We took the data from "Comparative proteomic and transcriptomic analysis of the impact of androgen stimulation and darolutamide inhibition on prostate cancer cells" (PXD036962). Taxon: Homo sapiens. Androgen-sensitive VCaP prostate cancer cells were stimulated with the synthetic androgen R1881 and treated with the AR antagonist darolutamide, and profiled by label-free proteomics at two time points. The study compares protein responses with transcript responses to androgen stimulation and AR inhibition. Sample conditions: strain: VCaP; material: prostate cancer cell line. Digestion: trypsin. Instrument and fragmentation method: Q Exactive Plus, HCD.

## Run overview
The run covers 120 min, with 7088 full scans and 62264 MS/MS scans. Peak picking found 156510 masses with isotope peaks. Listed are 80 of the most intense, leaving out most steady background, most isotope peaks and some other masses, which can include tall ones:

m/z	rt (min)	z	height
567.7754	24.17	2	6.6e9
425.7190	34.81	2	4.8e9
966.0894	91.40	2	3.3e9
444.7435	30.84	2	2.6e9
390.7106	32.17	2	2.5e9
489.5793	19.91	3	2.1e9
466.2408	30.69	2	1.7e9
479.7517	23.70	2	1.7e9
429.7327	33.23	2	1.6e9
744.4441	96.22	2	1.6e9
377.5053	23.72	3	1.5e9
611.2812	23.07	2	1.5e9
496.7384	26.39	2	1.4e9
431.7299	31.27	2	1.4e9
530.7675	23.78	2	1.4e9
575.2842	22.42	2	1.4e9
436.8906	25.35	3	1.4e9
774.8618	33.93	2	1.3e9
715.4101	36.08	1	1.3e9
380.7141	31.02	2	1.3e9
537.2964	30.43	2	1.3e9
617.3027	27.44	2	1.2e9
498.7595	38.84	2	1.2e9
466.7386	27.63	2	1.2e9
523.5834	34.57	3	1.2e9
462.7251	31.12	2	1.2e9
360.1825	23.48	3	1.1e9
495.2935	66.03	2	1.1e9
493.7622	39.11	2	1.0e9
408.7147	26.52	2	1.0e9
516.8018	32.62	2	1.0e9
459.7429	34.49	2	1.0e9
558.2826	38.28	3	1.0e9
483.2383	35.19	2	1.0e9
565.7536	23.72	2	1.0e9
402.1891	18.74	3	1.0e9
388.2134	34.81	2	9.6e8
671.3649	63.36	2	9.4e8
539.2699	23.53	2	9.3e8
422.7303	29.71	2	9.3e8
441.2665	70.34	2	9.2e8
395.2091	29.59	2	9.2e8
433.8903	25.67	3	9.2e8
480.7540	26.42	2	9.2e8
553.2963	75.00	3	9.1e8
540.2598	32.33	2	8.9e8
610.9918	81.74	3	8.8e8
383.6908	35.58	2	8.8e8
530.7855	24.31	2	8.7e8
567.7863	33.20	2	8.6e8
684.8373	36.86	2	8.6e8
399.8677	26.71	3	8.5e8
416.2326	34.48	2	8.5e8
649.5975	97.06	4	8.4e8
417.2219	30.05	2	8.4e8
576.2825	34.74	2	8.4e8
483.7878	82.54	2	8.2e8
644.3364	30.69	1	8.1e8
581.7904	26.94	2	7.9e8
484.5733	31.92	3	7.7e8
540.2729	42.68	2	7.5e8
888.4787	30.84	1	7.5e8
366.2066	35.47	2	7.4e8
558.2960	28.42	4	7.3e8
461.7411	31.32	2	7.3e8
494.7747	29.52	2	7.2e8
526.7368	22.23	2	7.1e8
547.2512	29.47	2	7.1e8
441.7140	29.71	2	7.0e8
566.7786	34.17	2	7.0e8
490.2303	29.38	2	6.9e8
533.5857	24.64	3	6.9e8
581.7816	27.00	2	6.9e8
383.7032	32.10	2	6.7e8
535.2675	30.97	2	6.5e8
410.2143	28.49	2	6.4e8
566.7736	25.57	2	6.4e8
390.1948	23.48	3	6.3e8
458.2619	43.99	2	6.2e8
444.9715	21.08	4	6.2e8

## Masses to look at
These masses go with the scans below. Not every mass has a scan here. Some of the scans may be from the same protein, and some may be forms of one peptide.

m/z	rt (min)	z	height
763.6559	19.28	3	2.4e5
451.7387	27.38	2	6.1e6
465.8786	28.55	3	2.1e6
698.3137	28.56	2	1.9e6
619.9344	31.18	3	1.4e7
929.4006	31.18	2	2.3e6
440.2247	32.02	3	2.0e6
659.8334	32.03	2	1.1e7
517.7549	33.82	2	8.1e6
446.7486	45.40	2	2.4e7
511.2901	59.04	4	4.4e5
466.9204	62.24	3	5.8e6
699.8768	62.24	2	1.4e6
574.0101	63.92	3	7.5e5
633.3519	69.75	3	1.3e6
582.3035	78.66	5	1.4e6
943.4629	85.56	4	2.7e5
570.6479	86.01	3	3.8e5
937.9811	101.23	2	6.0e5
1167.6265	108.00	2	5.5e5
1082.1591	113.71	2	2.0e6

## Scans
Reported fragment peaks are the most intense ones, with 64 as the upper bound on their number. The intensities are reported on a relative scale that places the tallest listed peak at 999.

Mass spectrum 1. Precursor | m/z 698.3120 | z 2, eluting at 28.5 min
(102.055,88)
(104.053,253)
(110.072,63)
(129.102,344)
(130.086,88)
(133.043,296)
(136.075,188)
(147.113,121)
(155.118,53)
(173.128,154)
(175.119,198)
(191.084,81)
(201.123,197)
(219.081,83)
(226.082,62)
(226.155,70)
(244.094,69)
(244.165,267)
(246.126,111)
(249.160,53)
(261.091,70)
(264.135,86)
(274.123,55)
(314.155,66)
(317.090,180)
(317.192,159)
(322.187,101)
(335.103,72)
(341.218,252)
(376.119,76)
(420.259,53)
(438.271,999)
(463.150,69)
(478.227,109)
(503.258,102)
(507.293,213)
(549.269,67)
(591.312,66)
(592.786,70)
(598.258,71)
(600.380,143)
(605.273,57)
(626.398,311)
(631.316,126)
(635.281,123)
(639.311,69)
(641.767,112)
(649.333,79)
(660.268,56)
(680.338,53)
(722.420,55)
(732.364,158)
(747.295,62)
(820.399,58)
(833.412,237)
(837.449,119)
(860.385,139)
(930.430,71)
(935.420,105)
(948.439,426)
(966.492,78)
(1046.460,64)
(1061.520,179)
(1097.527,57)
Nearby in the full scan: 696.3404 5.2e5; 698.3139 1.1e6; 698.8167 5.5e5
Top hit: SSC(+57.02)LDTTQADAAR
Match probability: 0.99
Other candidates: none close
Annotated peaks: 133.043 is imm C(cam), 175.119 is y1, 317.090 is b3-18, 317.192 is y3, 335.103 is b3, 503.258 is y5, 631.316 is y6, 732.364 is y7, 747.295 is b7-18, 833.412 is y8, 930.430 is y9-18, 948.439 is y9, 1061.520 is y10

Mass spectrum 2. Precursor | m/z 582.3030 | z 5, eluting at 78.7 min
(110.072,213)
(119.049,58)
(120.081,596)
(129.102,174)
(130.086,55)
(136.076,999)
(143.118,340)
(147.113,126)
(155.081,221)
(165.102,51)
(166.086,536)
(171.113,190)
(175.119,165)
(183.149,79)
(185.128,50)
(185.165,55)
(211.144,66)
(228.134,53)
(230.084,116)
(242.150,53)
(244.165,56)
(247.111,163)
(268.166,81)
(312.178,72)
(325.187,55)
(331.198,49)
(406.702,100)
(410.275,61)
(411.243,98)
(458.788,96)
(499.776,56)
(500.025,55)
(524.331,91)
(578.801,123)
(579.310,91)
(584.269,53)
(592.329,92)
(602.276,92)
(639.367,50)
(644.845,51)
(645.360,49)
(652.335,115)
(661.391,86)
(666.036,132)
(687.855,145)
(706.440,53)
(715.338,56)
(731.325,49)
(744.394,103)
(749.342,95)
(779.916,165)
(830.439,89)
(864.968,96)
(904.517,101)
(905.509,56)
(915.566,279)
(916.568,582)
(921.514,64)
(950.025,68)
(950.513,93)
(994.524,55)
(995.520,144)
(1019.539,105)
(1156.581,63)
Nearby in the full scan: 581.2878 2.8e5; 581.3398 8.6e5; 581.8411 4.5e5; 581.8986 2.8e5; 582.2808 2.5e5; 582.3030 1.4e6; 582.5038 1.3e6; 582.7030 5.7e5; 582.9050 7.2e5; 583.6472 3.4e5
Top hit: VASDTQFYPGLGLALAFHDGSVHIVHR
Match probability: 0.99
Other candidates: none close
Annotated peaks: 110.072 is imm H, 120.081 is imm F, 136.076 is imm Y, 143.118 is a2, 155.081 is int. PG, 171.113 is b2, 175.119 is y1, 185.128 is int. LA, 228.134 is int. GLG, 242.150 is int. GLA, 268.166 is int. PGL, 312.178 is y2, 325.187 is int. PGLG, 331.198 is y5^2, 411.243 is y3, 524.331 is y4, 578.801 is y10^2, 584.269 is b6-18, 602.276 is b6, 652.335 is y11^2, 661.391 is y5, 666.036 is y19^3, 687.855 is y12^2, 731.325 is b7-18, 744.394 is y13^2, 749.342 is b7, 779.916 is y14^2, 864.968 is y16^2, 904.517 is y8, 921.514 is y17^2, 950.025 is y18^2, 1019.539 is y9, 1156.581 is y10

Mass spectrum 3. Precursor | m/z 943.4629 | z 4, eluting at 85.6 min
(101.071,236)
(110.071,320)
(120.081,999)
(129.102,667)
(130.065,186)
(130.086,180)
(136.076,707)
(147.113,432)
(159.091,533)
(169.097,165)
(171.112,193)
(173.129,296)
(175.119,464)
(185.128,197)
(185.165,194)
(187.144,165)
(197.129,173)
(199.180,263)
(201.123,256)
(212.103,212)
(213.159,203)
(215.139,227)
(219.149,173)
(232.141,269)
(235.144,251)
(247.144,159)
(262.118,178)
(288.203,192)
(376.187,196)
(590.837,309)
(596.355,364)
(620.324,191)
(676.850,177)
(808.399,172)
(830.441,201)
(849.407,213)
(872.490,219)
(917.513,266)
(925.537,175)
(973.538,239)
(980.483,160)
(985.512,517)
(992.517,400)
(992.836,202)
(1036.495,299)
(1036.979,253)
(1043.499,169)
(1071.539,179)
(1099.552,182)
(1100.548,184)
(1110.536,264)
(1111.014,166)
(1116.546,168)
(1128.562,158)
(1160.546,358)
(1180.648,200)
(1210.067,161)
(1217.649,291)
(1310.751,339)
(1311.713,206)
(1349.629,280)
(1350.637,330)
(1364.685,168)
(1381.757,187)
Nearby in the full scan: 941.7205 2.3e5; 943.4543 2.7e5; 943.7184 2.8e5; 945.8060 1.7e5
Top hit: KIEDLTELEGWEELEDNEKEQITQ(+0.98)HIADLSSK
Match probability: 0.30
Other candidates: KIEDLTELEGWEELEDN(+0.98)EKEQITQHIADLSSK, 0.15; KIEDLTELEGWEELEDNEKEQITQHIADLSSK picked at isotope +1, 0.10
Annotated peaks, assuming the first: 101.071 is imm Q, 110.071 is imm H, 129.102 is y1-18, 130.086 is y1-17, 147.113 is y1, 159.091 is imm W, 620.324 is y6, 1043.499 is y18^2, 1071.539 is b9, 1100.548 is y10, 1128.562 is b10, 1350.637 is y23^2

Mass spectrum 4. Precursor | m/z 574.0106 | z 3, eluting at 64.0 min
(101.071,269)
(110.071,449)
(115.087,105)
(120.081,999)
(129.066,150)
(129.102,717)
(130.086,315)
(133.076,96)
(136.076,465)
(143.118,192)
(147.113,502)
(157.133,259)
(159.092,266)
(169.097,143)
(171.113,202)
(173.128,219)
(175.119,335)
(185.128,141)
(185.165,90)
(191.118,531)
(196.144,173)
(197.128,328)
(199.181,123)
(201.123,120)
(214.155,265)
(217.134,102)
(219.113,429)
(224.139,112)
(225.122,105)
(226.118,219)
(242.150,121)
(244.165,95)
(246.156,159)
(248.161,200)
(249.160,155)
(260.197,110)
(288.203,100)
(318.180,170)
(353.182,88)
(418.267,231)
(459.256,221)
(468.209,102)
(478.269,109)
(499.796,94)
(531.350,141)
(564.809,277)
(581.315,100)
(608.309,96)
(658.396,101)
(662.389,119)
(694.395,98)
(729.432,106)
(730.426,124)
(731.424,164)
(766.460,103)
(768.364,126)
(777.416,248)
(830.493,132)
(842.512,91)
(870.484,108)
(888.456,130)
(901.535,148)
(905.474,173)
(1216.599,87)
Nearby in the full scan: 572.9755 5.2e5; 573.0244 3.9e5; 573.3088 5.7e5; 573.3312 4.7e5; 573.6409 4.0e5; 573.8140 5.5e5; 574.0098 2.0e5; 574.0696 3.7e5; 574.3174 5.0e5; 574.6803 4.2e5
Top hit: PQVINAALALAAKPQSK
Match probability: 0.85
Other candidates: none close
Annotated peaks: 101.071 is imm Q, 129.102 is y1-18, 130.086 is y1-17, 147.113 is y1, 226.118 is b2, 459.256 is y4, 658.396 is y6, 694.395 is b7, 729.432 is y7, 842.512 is y8

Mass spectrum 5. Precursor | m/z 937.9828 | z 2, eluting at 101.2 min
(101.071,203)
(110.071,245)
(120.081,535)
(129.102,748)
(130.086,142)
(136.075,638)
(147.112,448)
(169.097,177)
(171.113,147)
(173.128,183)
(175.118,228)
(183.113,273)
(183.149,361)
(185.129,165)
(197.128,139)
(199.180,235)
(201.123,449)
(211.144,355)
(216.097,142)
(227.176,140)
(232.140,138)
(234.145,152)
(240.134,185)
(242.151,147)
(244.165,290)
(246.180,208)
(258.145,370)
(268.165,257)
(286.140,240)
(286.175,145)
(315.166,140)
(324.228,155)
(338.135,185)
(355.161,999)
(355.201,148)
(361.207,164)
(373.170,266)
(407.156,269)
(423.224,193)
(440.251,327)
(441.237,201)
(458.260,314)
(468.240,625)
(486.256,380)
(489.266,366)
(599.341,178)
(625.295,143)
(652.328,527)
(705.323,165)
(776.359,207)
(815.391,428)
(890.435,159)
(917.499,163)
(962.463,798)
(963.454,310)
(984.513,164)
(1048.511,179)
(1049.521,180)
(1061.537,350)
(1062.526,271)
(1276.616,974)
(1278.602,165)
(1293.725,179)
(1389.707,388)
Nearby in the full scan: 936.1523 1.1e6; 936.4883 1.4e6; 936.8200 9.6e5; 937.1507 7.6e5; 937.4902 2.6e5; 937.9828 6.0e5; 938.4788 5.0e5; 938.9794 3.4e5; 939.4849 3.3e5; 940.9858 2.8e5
Top hit: N(+0.98)GLSLISQVFYYQDVK
Match probability: 0.98
Other candidates: none close
Annotated peaks: 101.071 is imm Q, 120.081 is imm F, 129.102 is y1-18, 130.086 is y1-17, 136.075 is imm Y, 147.112 is y1, 171.113 is int. GL, 173.128 is int. LS-28, 183.113 is int. LS-18, 199.180 is int. LI-28, 201.123 is int. LS, 216.097 is int. SQ, 227.176 is int. LI, 246.180 is y2, 258.145 is a3, 286.140 is b3, 315.166 is int. SQV, 355.161 is b4-18, 361.207 is y3, 373.170 is b4, 407.156 is int. YQD, 458.260 is a5, 468.240 is b5-18, 486.256 is b5, 489.266 is y4, 599.341 is b6, 652.328 is y5, 815.391 is y6, 962.463 is y7, 1061.537 is y8, 1276.616 is y10, 1389.707 is y11

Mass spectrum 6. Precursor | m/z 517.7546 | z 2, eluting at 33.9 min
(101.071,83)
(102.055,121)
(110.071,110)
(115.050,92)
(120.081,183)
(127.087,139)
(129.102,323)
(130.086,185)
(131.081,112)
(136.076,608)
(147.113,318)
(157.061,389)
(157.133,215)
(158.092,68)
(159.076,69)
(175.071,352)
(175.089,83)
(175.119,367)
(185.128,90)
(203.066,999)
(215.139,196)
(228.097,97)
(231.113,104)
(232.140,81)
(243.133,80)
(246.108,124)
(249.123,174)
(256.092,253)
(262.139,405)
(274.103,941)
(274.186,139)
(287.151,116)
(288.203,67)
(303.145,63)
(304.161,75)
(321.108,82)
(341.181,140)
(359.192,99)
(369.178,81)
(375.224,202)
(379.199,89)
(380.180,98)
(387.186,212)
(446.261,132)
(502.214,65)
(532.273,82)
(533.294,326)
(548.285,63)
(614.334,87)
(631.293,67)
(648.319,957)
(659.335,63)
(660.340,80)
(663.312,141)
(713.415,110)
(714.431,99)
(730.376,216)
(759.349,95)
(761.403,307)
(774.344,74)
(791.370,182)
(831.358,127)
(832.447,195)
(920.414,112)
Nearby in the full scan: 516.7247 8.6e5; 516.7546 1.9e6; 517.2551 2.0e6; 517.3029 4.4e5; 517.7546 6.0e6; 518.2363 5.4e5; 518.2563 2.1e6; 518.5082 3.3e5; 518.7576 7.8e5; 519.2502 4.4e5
Top hit: SDALN(+0.98)SAIDK
Match probability: 0.99
Other candidates: none close
Annotated peaks: 129.102 is y1-18, 130.086 is y1-17, 131.081 is int. SA-28, 147.113 is y1, 157.133 is int. AL-28, 159.076 is int. SA, 175.071 is a2, 185.128 is int. AL, 203.066 is b2, 246.108 is a3, 256.092 is b3-18, 262.139 is y2, 274.103 is b3, 359.192 is a4, 369.178 is b4-18, 375.224 is y3, 387.186 is b4, 446.261 is y4, 502.214 is b5, 533.294 is y5, 631.293 is y6-17, 648.319 is y6, 761.403 is y7, 832.447 is y8

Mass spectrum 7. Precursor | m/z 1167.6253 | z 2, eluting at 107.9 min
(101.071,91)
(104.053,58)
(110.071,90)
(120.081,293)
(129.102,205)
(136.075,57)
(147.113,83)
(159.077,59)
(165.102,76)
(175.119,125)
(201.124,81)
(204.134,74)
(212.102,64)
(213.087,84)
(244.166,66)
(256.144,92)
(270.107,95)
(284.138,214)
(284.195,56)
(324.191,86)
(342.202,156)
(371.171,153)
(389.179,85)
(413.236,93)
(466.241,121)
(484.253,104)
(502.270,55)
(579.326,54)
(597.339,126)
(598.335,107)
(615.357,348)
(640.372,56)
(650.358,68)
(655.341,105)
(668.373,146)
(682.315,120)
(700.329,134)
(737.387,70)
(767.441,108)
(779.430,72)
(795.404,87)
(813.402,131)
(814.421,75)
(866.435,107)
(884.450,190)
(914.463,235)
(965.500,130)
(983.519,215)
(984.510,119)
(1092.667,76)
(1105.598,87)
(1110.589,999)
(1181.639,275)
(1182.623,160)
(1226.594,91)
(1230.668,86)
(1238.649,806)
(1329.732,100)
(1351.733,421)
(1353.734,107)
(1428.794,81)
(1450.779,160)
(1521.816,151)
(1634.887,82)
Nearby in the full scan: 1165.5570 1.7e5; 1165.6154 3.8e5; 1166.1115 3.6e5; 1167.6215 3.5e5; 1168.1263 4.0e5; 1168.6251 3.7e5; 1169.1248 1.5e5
Top hit: TDPWSLLAVLGAPVPSDLQAQR
Match probability: 0.99
Other candidates: none close
Annotated peaks: 101.071 is imm Q, 175.119 is y1, 201.124 is int. SL, 213.087 is int. DP, 256.144 is int. PW-28, 284.138 is int. PW, 284.195 is int. LAV, 371.171 is int. PWS, 484.253 is int. PWSL, 502.270 is y4, 597.339 is int. PWSLL, 598.335 is y5-17, 615.357 is y5, 668.373 is int. PWSLLA, 682.315 is b6-18, 700.329 is b6, 795.404 is b7-18, 866.435 is b8-18, 884.450 is b8, 914.463 is y8, 965.500 is b9-18, 983.519 is b9, 1110.589 is y10, 1181.639 is y11, 1238.649 is y12, 1351.733 is y13

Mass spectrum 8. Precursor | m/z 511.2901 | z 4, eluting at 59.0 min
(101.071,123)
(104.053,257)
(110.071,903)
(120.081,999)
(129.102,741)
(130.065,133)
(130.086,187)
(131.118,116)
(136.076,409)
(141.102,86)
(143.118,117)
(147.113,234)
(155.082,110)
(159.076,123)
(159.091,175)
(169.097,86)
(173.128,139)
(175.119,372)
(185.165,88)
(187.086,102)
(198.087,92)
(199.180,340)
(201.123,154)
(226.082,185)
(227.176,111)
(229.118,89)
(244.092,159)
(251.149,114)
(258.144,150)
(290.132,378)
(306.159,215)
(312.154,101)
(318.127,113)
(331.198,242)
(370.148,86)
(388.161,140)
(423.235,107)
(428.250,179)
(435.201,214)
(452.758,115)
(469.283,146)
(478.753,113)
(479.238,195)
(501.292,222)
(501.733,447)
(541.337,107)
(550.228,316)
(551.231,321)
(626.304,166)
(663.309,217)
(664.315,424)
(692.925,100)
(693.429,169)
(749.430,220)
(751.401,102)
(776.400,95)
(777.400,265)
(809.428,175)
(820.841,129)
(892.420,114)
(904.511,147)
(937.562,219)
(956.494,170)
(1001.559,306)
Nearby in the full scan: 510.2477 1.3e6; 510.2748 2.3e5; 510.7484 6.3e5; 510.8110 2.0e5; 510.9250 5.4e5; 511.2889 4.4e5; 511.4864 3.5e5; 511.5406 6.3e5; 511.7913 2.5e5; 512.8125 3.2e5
Top hit: KADLILSYHPPIFRPM(+15.99)K
Match probability: 0.90
Other candidates: none close
Annotated peaks: 104.053 is imm M, 110.071 is imm H, 120.081 is imm F, 129.102 is y1-18, 130.086 is y1-17, 136.076 is imm Y, 147.113 is y1, 370.148 is int. SYH-18, 388.161 is int. SYH, 428.250 is b4, 452.758 is b8^2, 541.337 is b5, 751.401 is y12^2, 904.511 is b8, 937.562 is y8-64, 1001.559 is y8

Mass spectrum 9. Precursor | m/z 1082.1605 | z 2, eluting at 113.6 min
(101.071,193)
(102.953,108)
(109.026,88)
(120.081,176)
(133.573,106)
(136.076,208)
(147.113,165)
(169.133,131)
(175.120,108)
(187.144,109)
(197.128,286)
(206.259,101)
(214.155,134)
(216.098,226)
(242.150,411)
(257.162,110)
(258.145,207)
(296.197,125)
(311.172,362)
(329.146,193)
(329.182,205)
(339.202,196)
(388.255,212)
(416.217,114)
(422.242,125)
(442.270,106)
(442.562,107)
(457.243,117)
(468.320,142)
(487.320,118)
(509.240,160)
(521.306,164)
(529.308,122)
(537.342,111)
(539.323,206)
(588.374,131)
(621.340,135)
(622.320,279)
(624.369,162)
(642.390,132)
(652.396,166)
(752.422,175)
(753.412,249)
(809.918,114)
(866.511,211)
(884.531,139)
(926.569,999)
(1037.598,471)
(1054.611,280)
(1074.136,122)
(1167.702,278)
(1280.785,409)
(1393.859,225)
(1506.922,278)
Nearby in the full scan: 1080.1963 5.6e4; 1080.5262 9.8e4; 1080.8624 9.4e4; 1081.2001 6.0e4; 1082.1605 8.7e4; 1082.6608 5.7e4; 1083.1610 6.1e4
Top hit: QISQSILLLLQPLQTVIQK
Match probability: 0.99
Other candidates: none close
Annotated peaks: 101.071 is a1, 147.113 is y1, 214.155 is a2, 216.098 is int. SQ, 242.150 is b2, 257.162 is y2-18, 258.145 is y2-17, 311.172 is b3-18, 329.182 is b3, 339.202 is int. LQP, 388.255 is y3, 416.217 is int. ISQS, 457.243 is b4, 468.320 is int. LLLQ, 487.320 is y4, 588.374 is y5, 752.422 is b7-18, 753.412 is b7-17, 866.511 is b8-17, 926.569 is y8, 1037.598 is y9-17, 1054.611 is y9, 1167.702 is y10, 1280.785 is y11, 1393.859 is y12

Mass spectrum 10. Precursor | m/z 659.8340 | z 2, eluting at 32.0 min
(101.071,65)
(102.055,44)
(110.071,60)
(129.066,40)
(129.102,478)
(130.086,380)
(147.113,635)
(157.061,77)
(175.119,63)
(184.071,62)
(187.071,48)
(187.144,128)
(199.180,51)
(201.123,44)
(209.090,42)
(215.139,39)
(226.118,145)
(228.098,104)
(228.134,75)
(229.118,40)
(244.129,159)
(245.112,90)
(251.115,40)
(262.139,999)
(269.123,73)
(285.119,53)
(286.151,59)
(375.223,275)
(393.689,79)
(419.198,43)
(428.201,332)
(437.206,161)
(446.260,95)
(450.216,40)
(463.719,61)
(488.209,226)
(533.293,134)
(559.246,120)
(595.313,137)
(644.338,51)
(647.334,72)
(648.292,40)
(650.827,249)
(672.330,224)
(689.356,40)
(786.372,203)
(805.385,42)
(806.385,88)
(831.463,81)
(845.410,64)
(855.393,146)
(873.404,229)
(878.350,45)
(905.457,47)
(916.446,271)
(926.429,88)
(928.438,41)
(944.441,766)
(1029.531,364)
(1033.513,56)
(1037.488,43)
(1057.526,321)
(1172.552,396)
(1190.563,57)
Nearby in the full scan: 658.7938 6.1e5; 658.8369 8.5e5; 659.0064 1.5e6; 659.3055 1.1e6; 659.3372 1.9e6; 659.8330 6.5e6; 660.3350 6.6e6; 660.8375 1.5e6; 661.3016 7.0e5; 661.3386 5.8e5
Relative to scan 6, this peptide measures about 284.16 Da heavier. Recurring here: that scan's y1, y2, y3, y4 and y5. Shifted by that mass: scan 6's b5 to 786.372 (b7 here).
Top hit: ERSDALNSAIDK
Match probability: 0.99
Other candidates: none close
Annotated peaks: 102.055 is a1, 129.102 is y1-18, 130.086 is y1-17, 147.113 is y1, 187.071 is int. DA, 201.123 is int. ID-28, 228.134 is int. LN, 229.118 is int. ID, 244.129 is y2-18, 245.112 is y2-17, 262.139 is y2, 269.123 is b2-17, 286.151 is b2, 375.223 is y3, 393.689 is b7^2, 428.201 is b8-18^2, 437.206 is b8^2, 446.260 is y4, 463.719 is b9-18^2, 488.209 is b4, 533.293 is y5, 559.246 is b5, 595.313 is y11^2, 644.338 is a6, 647.334 is y6, 650.827 is precursor-18^2, 672.330 is b6, 786.372 is b7, 831.463 is y8, 845.410 is a8, 855.393 is b8-18, 873.404 is b8, 916.446 is a9, 926.429 is b9-18, 944.441 is b9, 1029.531 is a10, 1033.513 is y10, 1057.526 is b10, 1172.552 is b11

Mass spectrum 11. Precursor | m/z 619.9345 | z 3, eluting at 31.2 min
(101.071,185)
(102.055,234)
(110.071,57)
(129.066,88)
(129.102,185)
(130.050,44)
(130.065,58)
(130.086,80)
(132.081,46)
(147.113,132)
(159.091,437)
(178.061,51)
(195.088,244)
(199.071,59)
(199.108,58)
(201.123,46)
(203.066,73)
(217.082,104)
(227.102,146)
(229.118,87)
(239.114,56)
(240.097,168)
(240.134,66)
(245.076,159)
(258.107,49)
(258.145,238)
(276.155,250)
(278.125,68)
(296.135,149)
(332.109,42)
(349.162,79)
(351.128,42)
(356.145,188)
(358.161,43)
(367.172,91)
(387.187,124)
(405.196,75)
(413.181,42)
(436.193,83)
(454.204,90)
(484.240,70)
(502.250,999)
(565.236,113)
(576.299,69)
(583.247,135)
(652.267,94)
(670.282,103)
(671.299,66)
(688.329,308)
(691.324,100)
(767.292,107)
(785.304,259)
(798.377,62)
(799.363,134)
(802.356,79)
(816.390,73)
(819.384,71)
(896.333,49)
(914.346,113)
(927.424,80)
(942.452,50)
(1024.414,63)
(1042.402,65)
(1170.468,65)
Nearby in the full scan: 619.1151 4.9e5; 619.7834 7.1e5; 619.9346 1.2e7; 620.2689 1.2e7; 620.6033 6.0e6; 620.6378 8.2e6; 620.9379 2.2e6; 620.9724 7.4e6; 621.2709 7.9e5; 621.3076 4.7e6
Top hit: GHTASESDEQQWPEEK
Match probability: 0.99
Other candidates: none close
Annotated peaks: 101.071 is imm Q, 102.055 is imm E, 110.071 is imm H, 129.102 is y1-18, 130.086 is y1-17, 147.113 is y1, 159.091 is imm W, 195.088 is b2, 199.071 is int. SE-18, 199.108 is int. PE-28, 203.066 is int. SD, 217.082 is int. SE, 227.102 is int. PE, 239.114 is int. HT, 240.097 is int. EQ-18, 245.076 is int. DE, 258.107 is int. EQ, 258.145 is y2-18, 276.155 is y2, 278.125 is b3-18, 296.135 is b3, 332.109 is int. ESD, 349.162 is b4-18, 356.145 is int. PEE, 367.172 is b4, 387.187 is y3-18, 405.196 is y3, 413.181 is int. WPE, 436.193 is b5-18, 454.204 is b5, 484.240 is y4-18, 502.250 is y4, 565.236 is b6-18, 583.247 is b6, 652.267 is b7-18, 670.282 is b7, 671.299 is y5-17, 688.329 is y5, 767.292 is b8-18, 785.304 is b8, 798.377 is y6-18, 799.363 is y6-17, 816.390 is y6, 896.333 is b9-18, 914.346 is b9, 927.424 is y7-17, 1042.402 is b10, 1170.468 is b11
Probable co-eluting peptide: IDEIKNDNVQDTAEQK, charge 3, m/z 620.64; its peaks: 229.118 is b2, 358.161 is b3, 576.299 is y5, 691.324 is y6, 819.384 is y7, 942.452 is b8

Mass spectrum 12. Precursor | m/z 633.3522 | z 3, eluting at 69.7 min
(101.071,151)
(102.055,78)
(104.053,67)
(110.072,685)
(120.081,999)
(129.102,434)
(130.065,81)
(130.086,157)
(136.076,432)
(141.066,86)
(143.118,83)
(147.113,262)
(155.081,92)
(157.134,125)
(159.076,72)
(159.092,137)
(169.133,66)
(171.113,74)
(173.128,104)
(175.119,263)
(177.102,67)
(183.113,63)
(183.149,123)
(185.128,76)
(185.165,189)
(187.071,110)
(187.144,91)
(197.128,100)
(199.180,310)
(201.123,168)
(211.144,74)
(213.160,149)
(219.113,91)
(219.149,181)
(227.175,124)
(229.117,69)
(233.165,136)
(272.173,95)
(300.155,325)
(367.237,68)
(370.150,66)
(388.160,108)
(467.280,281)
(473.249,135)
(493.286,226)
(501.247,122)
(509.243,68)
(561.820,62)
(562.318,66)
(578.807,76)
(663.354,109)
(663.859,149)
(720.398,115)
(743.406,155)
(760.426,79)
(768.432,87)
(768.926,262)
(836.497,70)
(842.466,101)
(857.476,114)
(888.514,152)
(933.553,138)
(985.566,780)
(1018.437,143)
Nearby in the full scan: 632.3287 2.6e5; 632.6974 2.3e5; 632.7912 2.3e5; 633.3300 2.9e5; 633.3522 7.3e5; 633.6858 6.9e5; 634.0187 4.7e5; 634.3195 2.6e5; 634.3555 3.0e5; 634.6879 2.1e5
Top hit: ADLILSYHPPIFRPMK
Match probability: 0.90
Other candidates: none close
Annotated peaks: 104.053 is imm M, 110.072 is imm H, 120.081 is imm F, 129.102 is y1-18, 130.086 is y1-17, 136.076 is imm Y, 147.113 is y1, 159.076 is a2, 173.128 is int. LS-28, 183.113 is int. LS-18, 183.149 is int. PI-28, 187.071 is b2, 199.180 is int. LI-28, 201.123 is int. LS, 211.144 is int. PI, 227.175 is int. LI, 229.117 is int. DL, 300.155 is b3, 370.150 is int. SYH-18, 388.160 is int. SYH, 493.286 is y8^2, 501.247 is int. LSYH, 561.820 is y9^2, 562.318 is y9^2+i, 743.406 is y12^2, 888.514 is y7, 985.566 is y8

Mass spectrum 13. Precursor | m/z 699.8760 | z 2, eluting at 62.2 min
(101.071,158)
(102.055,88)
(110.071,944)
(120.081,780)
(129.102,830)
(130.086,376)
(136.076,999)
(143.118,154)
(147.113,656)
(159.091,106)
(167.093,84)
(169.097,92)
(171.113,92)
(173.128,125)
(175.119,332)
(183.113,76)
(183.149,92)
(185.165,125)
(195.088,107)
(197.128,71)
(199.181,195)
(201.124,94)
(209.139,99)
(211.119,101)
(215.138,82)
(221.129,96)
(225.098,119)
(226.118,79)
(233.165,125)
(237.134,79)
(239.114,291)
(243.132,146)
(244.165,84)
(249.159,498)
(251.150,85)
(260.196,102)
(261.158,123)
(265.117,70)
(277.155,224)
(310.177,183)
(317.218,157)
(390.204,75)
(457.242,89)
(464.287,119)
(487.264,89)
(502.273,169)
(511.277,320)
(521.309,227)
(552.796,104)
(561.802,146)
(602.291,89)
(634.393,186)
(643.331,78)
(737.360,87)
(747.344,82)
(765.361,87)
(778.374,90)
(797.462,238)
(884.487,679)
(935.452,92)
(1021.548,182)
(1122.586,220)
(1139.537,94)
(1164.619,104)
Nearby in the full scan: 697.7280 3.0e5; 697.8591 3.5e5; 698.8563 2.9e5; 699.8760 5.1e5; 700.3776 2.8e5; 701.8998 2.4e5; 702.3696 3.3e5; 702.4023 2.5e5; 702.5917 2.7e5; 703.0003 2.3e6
Top hit: LYTHSYLGFGLK
Match probability: 0.99
Other candidates: none close
Annotated peaks: 110.071 is imm H, 120.081 is imm F, 129.102 is y1-18, 130.086 is y1-17, 136.076 is imm Y, 143.118 is int. LG-28, 147.113 is y1, 171.113 is int. LG, 211.119 is int. TH-28, 225.098 is int. HS, 239.114 is int. TH, 249.159 is a2, 260.196 is y2, 265.117 is int. YT, 277.155 is b2, 317.218 is y3, 464.287 is y4, 502.273 is y9-18^2, 511.277 is y9^2, 521.309 is y5, 552.796 is y10-18^2, 561.802 is y10^2, 602.291 is b5, 634.393 is y6, 643.331 is y11^2, 737.360 is a6, 747.344 is b6-18, 765.361 is b6, 797.462 is y7, 884.487 is y8, 935.452 is b8, 1021.548 is y9, 1122.586 is y10

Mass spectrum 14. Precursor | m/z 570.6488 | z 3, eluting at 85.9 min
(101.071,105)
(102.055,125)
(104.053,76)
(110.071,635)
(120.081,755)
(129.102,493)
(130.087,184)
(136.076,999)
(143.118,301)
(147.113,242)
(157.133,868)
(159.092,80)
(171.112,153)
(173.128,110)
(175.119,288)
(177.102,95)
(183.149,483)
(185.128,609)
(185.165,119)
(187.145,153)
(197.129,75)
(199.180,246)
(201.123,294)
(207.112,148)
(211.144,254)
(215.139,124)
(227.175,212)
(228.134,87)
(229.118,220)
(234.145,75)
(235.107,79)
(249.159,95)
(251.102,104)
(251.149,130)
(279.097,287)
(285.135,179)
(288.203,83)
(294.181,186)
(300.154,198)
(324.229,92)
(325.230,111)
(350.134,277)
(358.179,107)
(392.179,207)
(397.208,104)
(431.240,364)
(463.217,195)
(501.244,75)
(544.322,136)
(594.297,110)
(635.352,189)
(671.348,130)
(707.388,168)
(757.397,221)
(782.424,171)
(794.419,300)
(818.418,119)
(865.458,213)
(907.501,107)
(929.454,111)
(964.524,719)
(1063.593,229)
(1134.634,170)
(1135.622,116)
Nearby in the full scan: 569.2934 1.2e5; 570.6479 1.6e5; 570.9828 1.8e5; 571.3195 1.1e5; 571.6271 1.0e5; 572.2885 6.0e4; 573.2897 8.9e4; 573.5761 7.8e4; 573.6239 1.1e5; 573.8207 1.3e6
Top hit: LAYDIAVGLSYLHFK
Match probability: 0.99
Other candidates: none close
Annotated peaks: 110.071 is imm H, 120.081 is imm F, 129.102 is y1-18, 130.087 is y1-17, 136.076 is imm Y, 143.118 is int. AV-28, 147.113 is y1, 157.133 is a2, 171.112 is int. AV, 173.128 is int. LS-28, 185.128 is b2, 201.123 is int. LS, 207.112 is int. AY-28, 228.134 is int. AVG, 229.118 is int. DI, 235.107 is int. AY, 251.102 is int. SY, 251.149 is int. LH, 279.097 is int. YD, 285.135 is int. HF, 294.181 is y2, 300.154 is int. DIA, 350.134 is int. AYD, 392.179 is int. YDI, 431.240 is y3, 463.217 is b4, 501.244 is int. SYLH, 544.322 is y4, 707.388 is y5, 794.419 is y6, 907.501 is y7, 964.524 is y8, 1063.593 is y9, 1134.634 is y10

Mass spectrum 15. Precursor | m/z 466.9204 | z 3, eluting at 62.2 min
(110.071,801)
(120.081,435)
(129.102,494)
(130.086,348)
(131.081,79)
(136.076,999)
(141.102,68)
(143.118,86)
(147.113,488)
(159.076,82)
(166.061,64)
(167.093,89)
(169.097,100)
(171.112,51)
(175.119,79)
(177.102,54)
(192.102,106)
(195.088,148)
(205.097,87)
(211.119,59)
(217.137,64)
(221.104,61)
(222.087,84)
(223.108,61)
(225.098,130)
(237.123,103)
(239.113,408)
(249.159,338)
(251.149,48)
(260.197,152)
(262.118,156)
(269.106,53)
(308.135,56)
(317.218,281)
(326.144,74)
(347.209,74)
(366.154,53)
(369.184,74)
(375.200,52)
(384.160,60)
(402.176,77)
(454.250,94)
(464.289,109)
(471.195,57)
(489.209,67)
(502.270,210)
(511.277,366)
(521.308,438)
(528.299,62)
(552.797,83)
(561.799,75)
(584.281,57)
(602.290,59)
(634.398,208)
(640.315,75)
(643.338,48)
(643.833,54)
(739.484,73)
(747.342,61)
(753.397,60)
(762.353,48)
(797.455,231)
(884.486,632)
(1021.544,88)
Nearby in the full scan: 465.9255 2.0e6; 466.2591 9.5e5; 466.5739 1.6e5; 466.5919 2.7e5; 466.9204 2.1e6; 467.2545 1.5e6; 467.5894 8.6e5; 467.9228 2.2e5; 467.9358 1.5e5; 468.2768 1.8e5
Same neutral mass as scan 13, in a different charge state and at about the same time. Shared peaks include that scan's y5, y6, y7, y8, y9, y9^2, y10^2 and y11^2.
Top hit: LYTHSYLGFGLK
Match probability: 0.99
Other candidates: none close
Annotated peaks: 110.071 is imm H, 120.081 is imm F, 129.102 is y1-18, 130.086 is y1-17, 136.076 is imm Y, 143.118 is int. LG-28, 147.113 is y1, 171.112 is int. LG, 177.102 is int. GF-28, 205.097 is int. GF, 211.119 is int. TH-28, 221.104 is int. TH-18, 225.098 is int. HS, 239.113 is int. TH, 249.159 is a2, 260.197 is y2, 262.118 is int. GFG, 308.135 is int. THS-18, 317.218 is y3, 326.144 is int. THS, 375.200 is int. LGFG, 402.176 is int. YTH, 464.289 is y4, 489.209 is int. YTHS, 502.270 is y9-18^2, 511.277 is y9^2, 521.308 is y5, 552.797 is y10-18^2, 561.799 is y10^2, 584.281 is b5-18, 602.290 is b5, 634.398 is y6, 643.338 is y11^2, 747.342 is b6-18, 797.455 is y7, 884.486 is y8, 1021.544 is y9

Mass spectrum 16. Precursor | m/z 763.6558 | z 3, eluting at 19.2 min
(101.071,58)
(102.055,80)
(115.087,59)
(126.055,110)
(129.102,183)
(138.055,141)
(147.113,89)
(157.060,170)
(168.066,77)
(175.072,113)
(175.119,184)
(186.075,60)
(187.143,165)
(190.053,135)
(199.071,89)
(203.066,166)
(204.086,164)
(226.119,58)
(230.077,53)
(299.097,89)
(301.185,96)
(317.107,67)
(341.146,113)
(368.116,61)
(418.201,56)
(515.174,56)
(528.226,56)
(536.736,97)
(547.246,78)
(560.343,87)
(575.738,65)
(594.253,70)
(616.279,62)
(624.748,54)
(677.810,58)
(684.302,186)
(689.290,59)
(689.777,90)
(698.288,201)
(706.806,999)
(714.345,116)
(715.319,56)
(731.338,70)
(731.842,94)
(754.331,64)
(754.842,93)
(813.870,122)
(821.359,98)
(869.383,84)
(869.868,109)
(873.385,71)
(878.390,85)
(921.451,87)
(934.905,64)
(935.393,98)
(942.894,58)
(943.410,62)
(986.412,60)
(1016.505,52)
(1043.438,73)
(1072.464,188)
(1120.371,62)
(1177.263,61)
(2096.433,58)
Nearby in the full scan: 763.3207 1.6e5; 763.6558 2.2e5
Top hit: SDGGSEETLPQDHNHHENER picked at isotope +1
Match probability: 0.99
Other candidates: none close
Annotated peaks: 101.071 is imm Q, 102.055 is imm E, 175.072 is a2, 175.119 is y1, 203.066 is b2, 226.119 is int. PQ, 230.077 is int. DGG, 299.097 is b4-18, 317.107 is b4, 341.146 is int. PQD, 418.201 is y3, 515.174 is b6-18, 528.226 is y8-17^2, 536.736 is y8^2, 547.246 is y4, 594.253 is y9^2, 684.302 is y5, 698.288 is y11-17^2, 706.806 is y11^2, 754.331 is y12-18^2, 754.842 is y12-17^2, 813.870 is y13^2, 821.359 is y6, 869.383 is y14-18^2, 869.868 is y14-17^2, 878.390 is y14^2, 935.393 is y7, 986.412 is y16^2, 1043.438 is y18^2, 1072.464 is y8

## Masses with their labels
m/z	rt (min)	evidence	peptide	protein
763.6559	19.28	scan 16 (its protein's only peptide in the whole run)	SDGGSEETLPQDHNHHENER picked at isotope +1	RNF6 (rests on one peptide)
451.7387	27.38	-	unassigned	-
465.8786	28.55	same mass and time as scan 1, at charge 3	SSC(+57.02)LDTTQADAAR	DISP2
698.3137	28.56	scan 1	SSC(+57.02)LDTTQADAAR	DISP2
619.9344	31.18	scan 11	GHTASESDEQQWPEEK	PDS5B
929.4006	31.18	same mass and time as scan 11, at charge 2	GHTASESDEQQWPEEK	PDS5B
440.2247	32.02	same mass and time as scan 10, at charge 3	ERSDALNSAIDK	CTNNA1
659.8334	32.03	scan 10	ERSDALNSAIDK	CTNNA1
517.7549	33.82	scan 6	SDALN(+0.98)SAIDK	CTNNA1
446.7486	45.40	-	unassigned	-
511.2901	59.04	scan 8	KADLILSYHPPIFRPM(+15.99)K	NIF3L1
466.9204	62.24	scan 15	LYTHSYLGFGLK	ENTPD5
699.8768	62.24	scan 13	LYTHSYLGFGLK	ENTPD5
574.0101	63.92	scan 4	PQVINAALALAAKPQSK	CTNNA1
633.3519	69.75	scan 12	ADLILSYHPPIFRPMK	NIF3L1
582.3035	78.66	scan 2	VASDTQFYPGLGLALAFHDGSVHIVHR	MED16
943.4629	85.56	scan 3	KIEDLTELEGWEELEDNEKEQITQ(+0.98)HIADLSSK (only a guess)	LIG3, if the peptide is right
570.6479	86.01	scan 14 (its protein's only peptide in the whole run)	LAYDIAVGLSYLHFK	TESK2 (rests on one peptide)
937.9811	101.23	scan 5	N(+0.98)GLSLISQVFYYQDVK	UBR1
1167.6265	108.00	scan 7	TDPWSLLAVLGAPVPSDLQAQR	SKIC2
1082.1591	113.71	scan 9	QISQSILLLLQPLQTVIQK	GLMN

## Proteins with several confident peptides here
- Scans 4, 6 and 10: 3 peptides of Catenin alpha-1 (CTNNA1, P35221). These scans cover residues 359-370 and 462-478 of its 906 residues.
- Scans 8 and 12: 2 peptides of NIF3-like protein 1 (NIF3L1, Q9GZT8). These scans cover residues 85-101 of its 377 residues.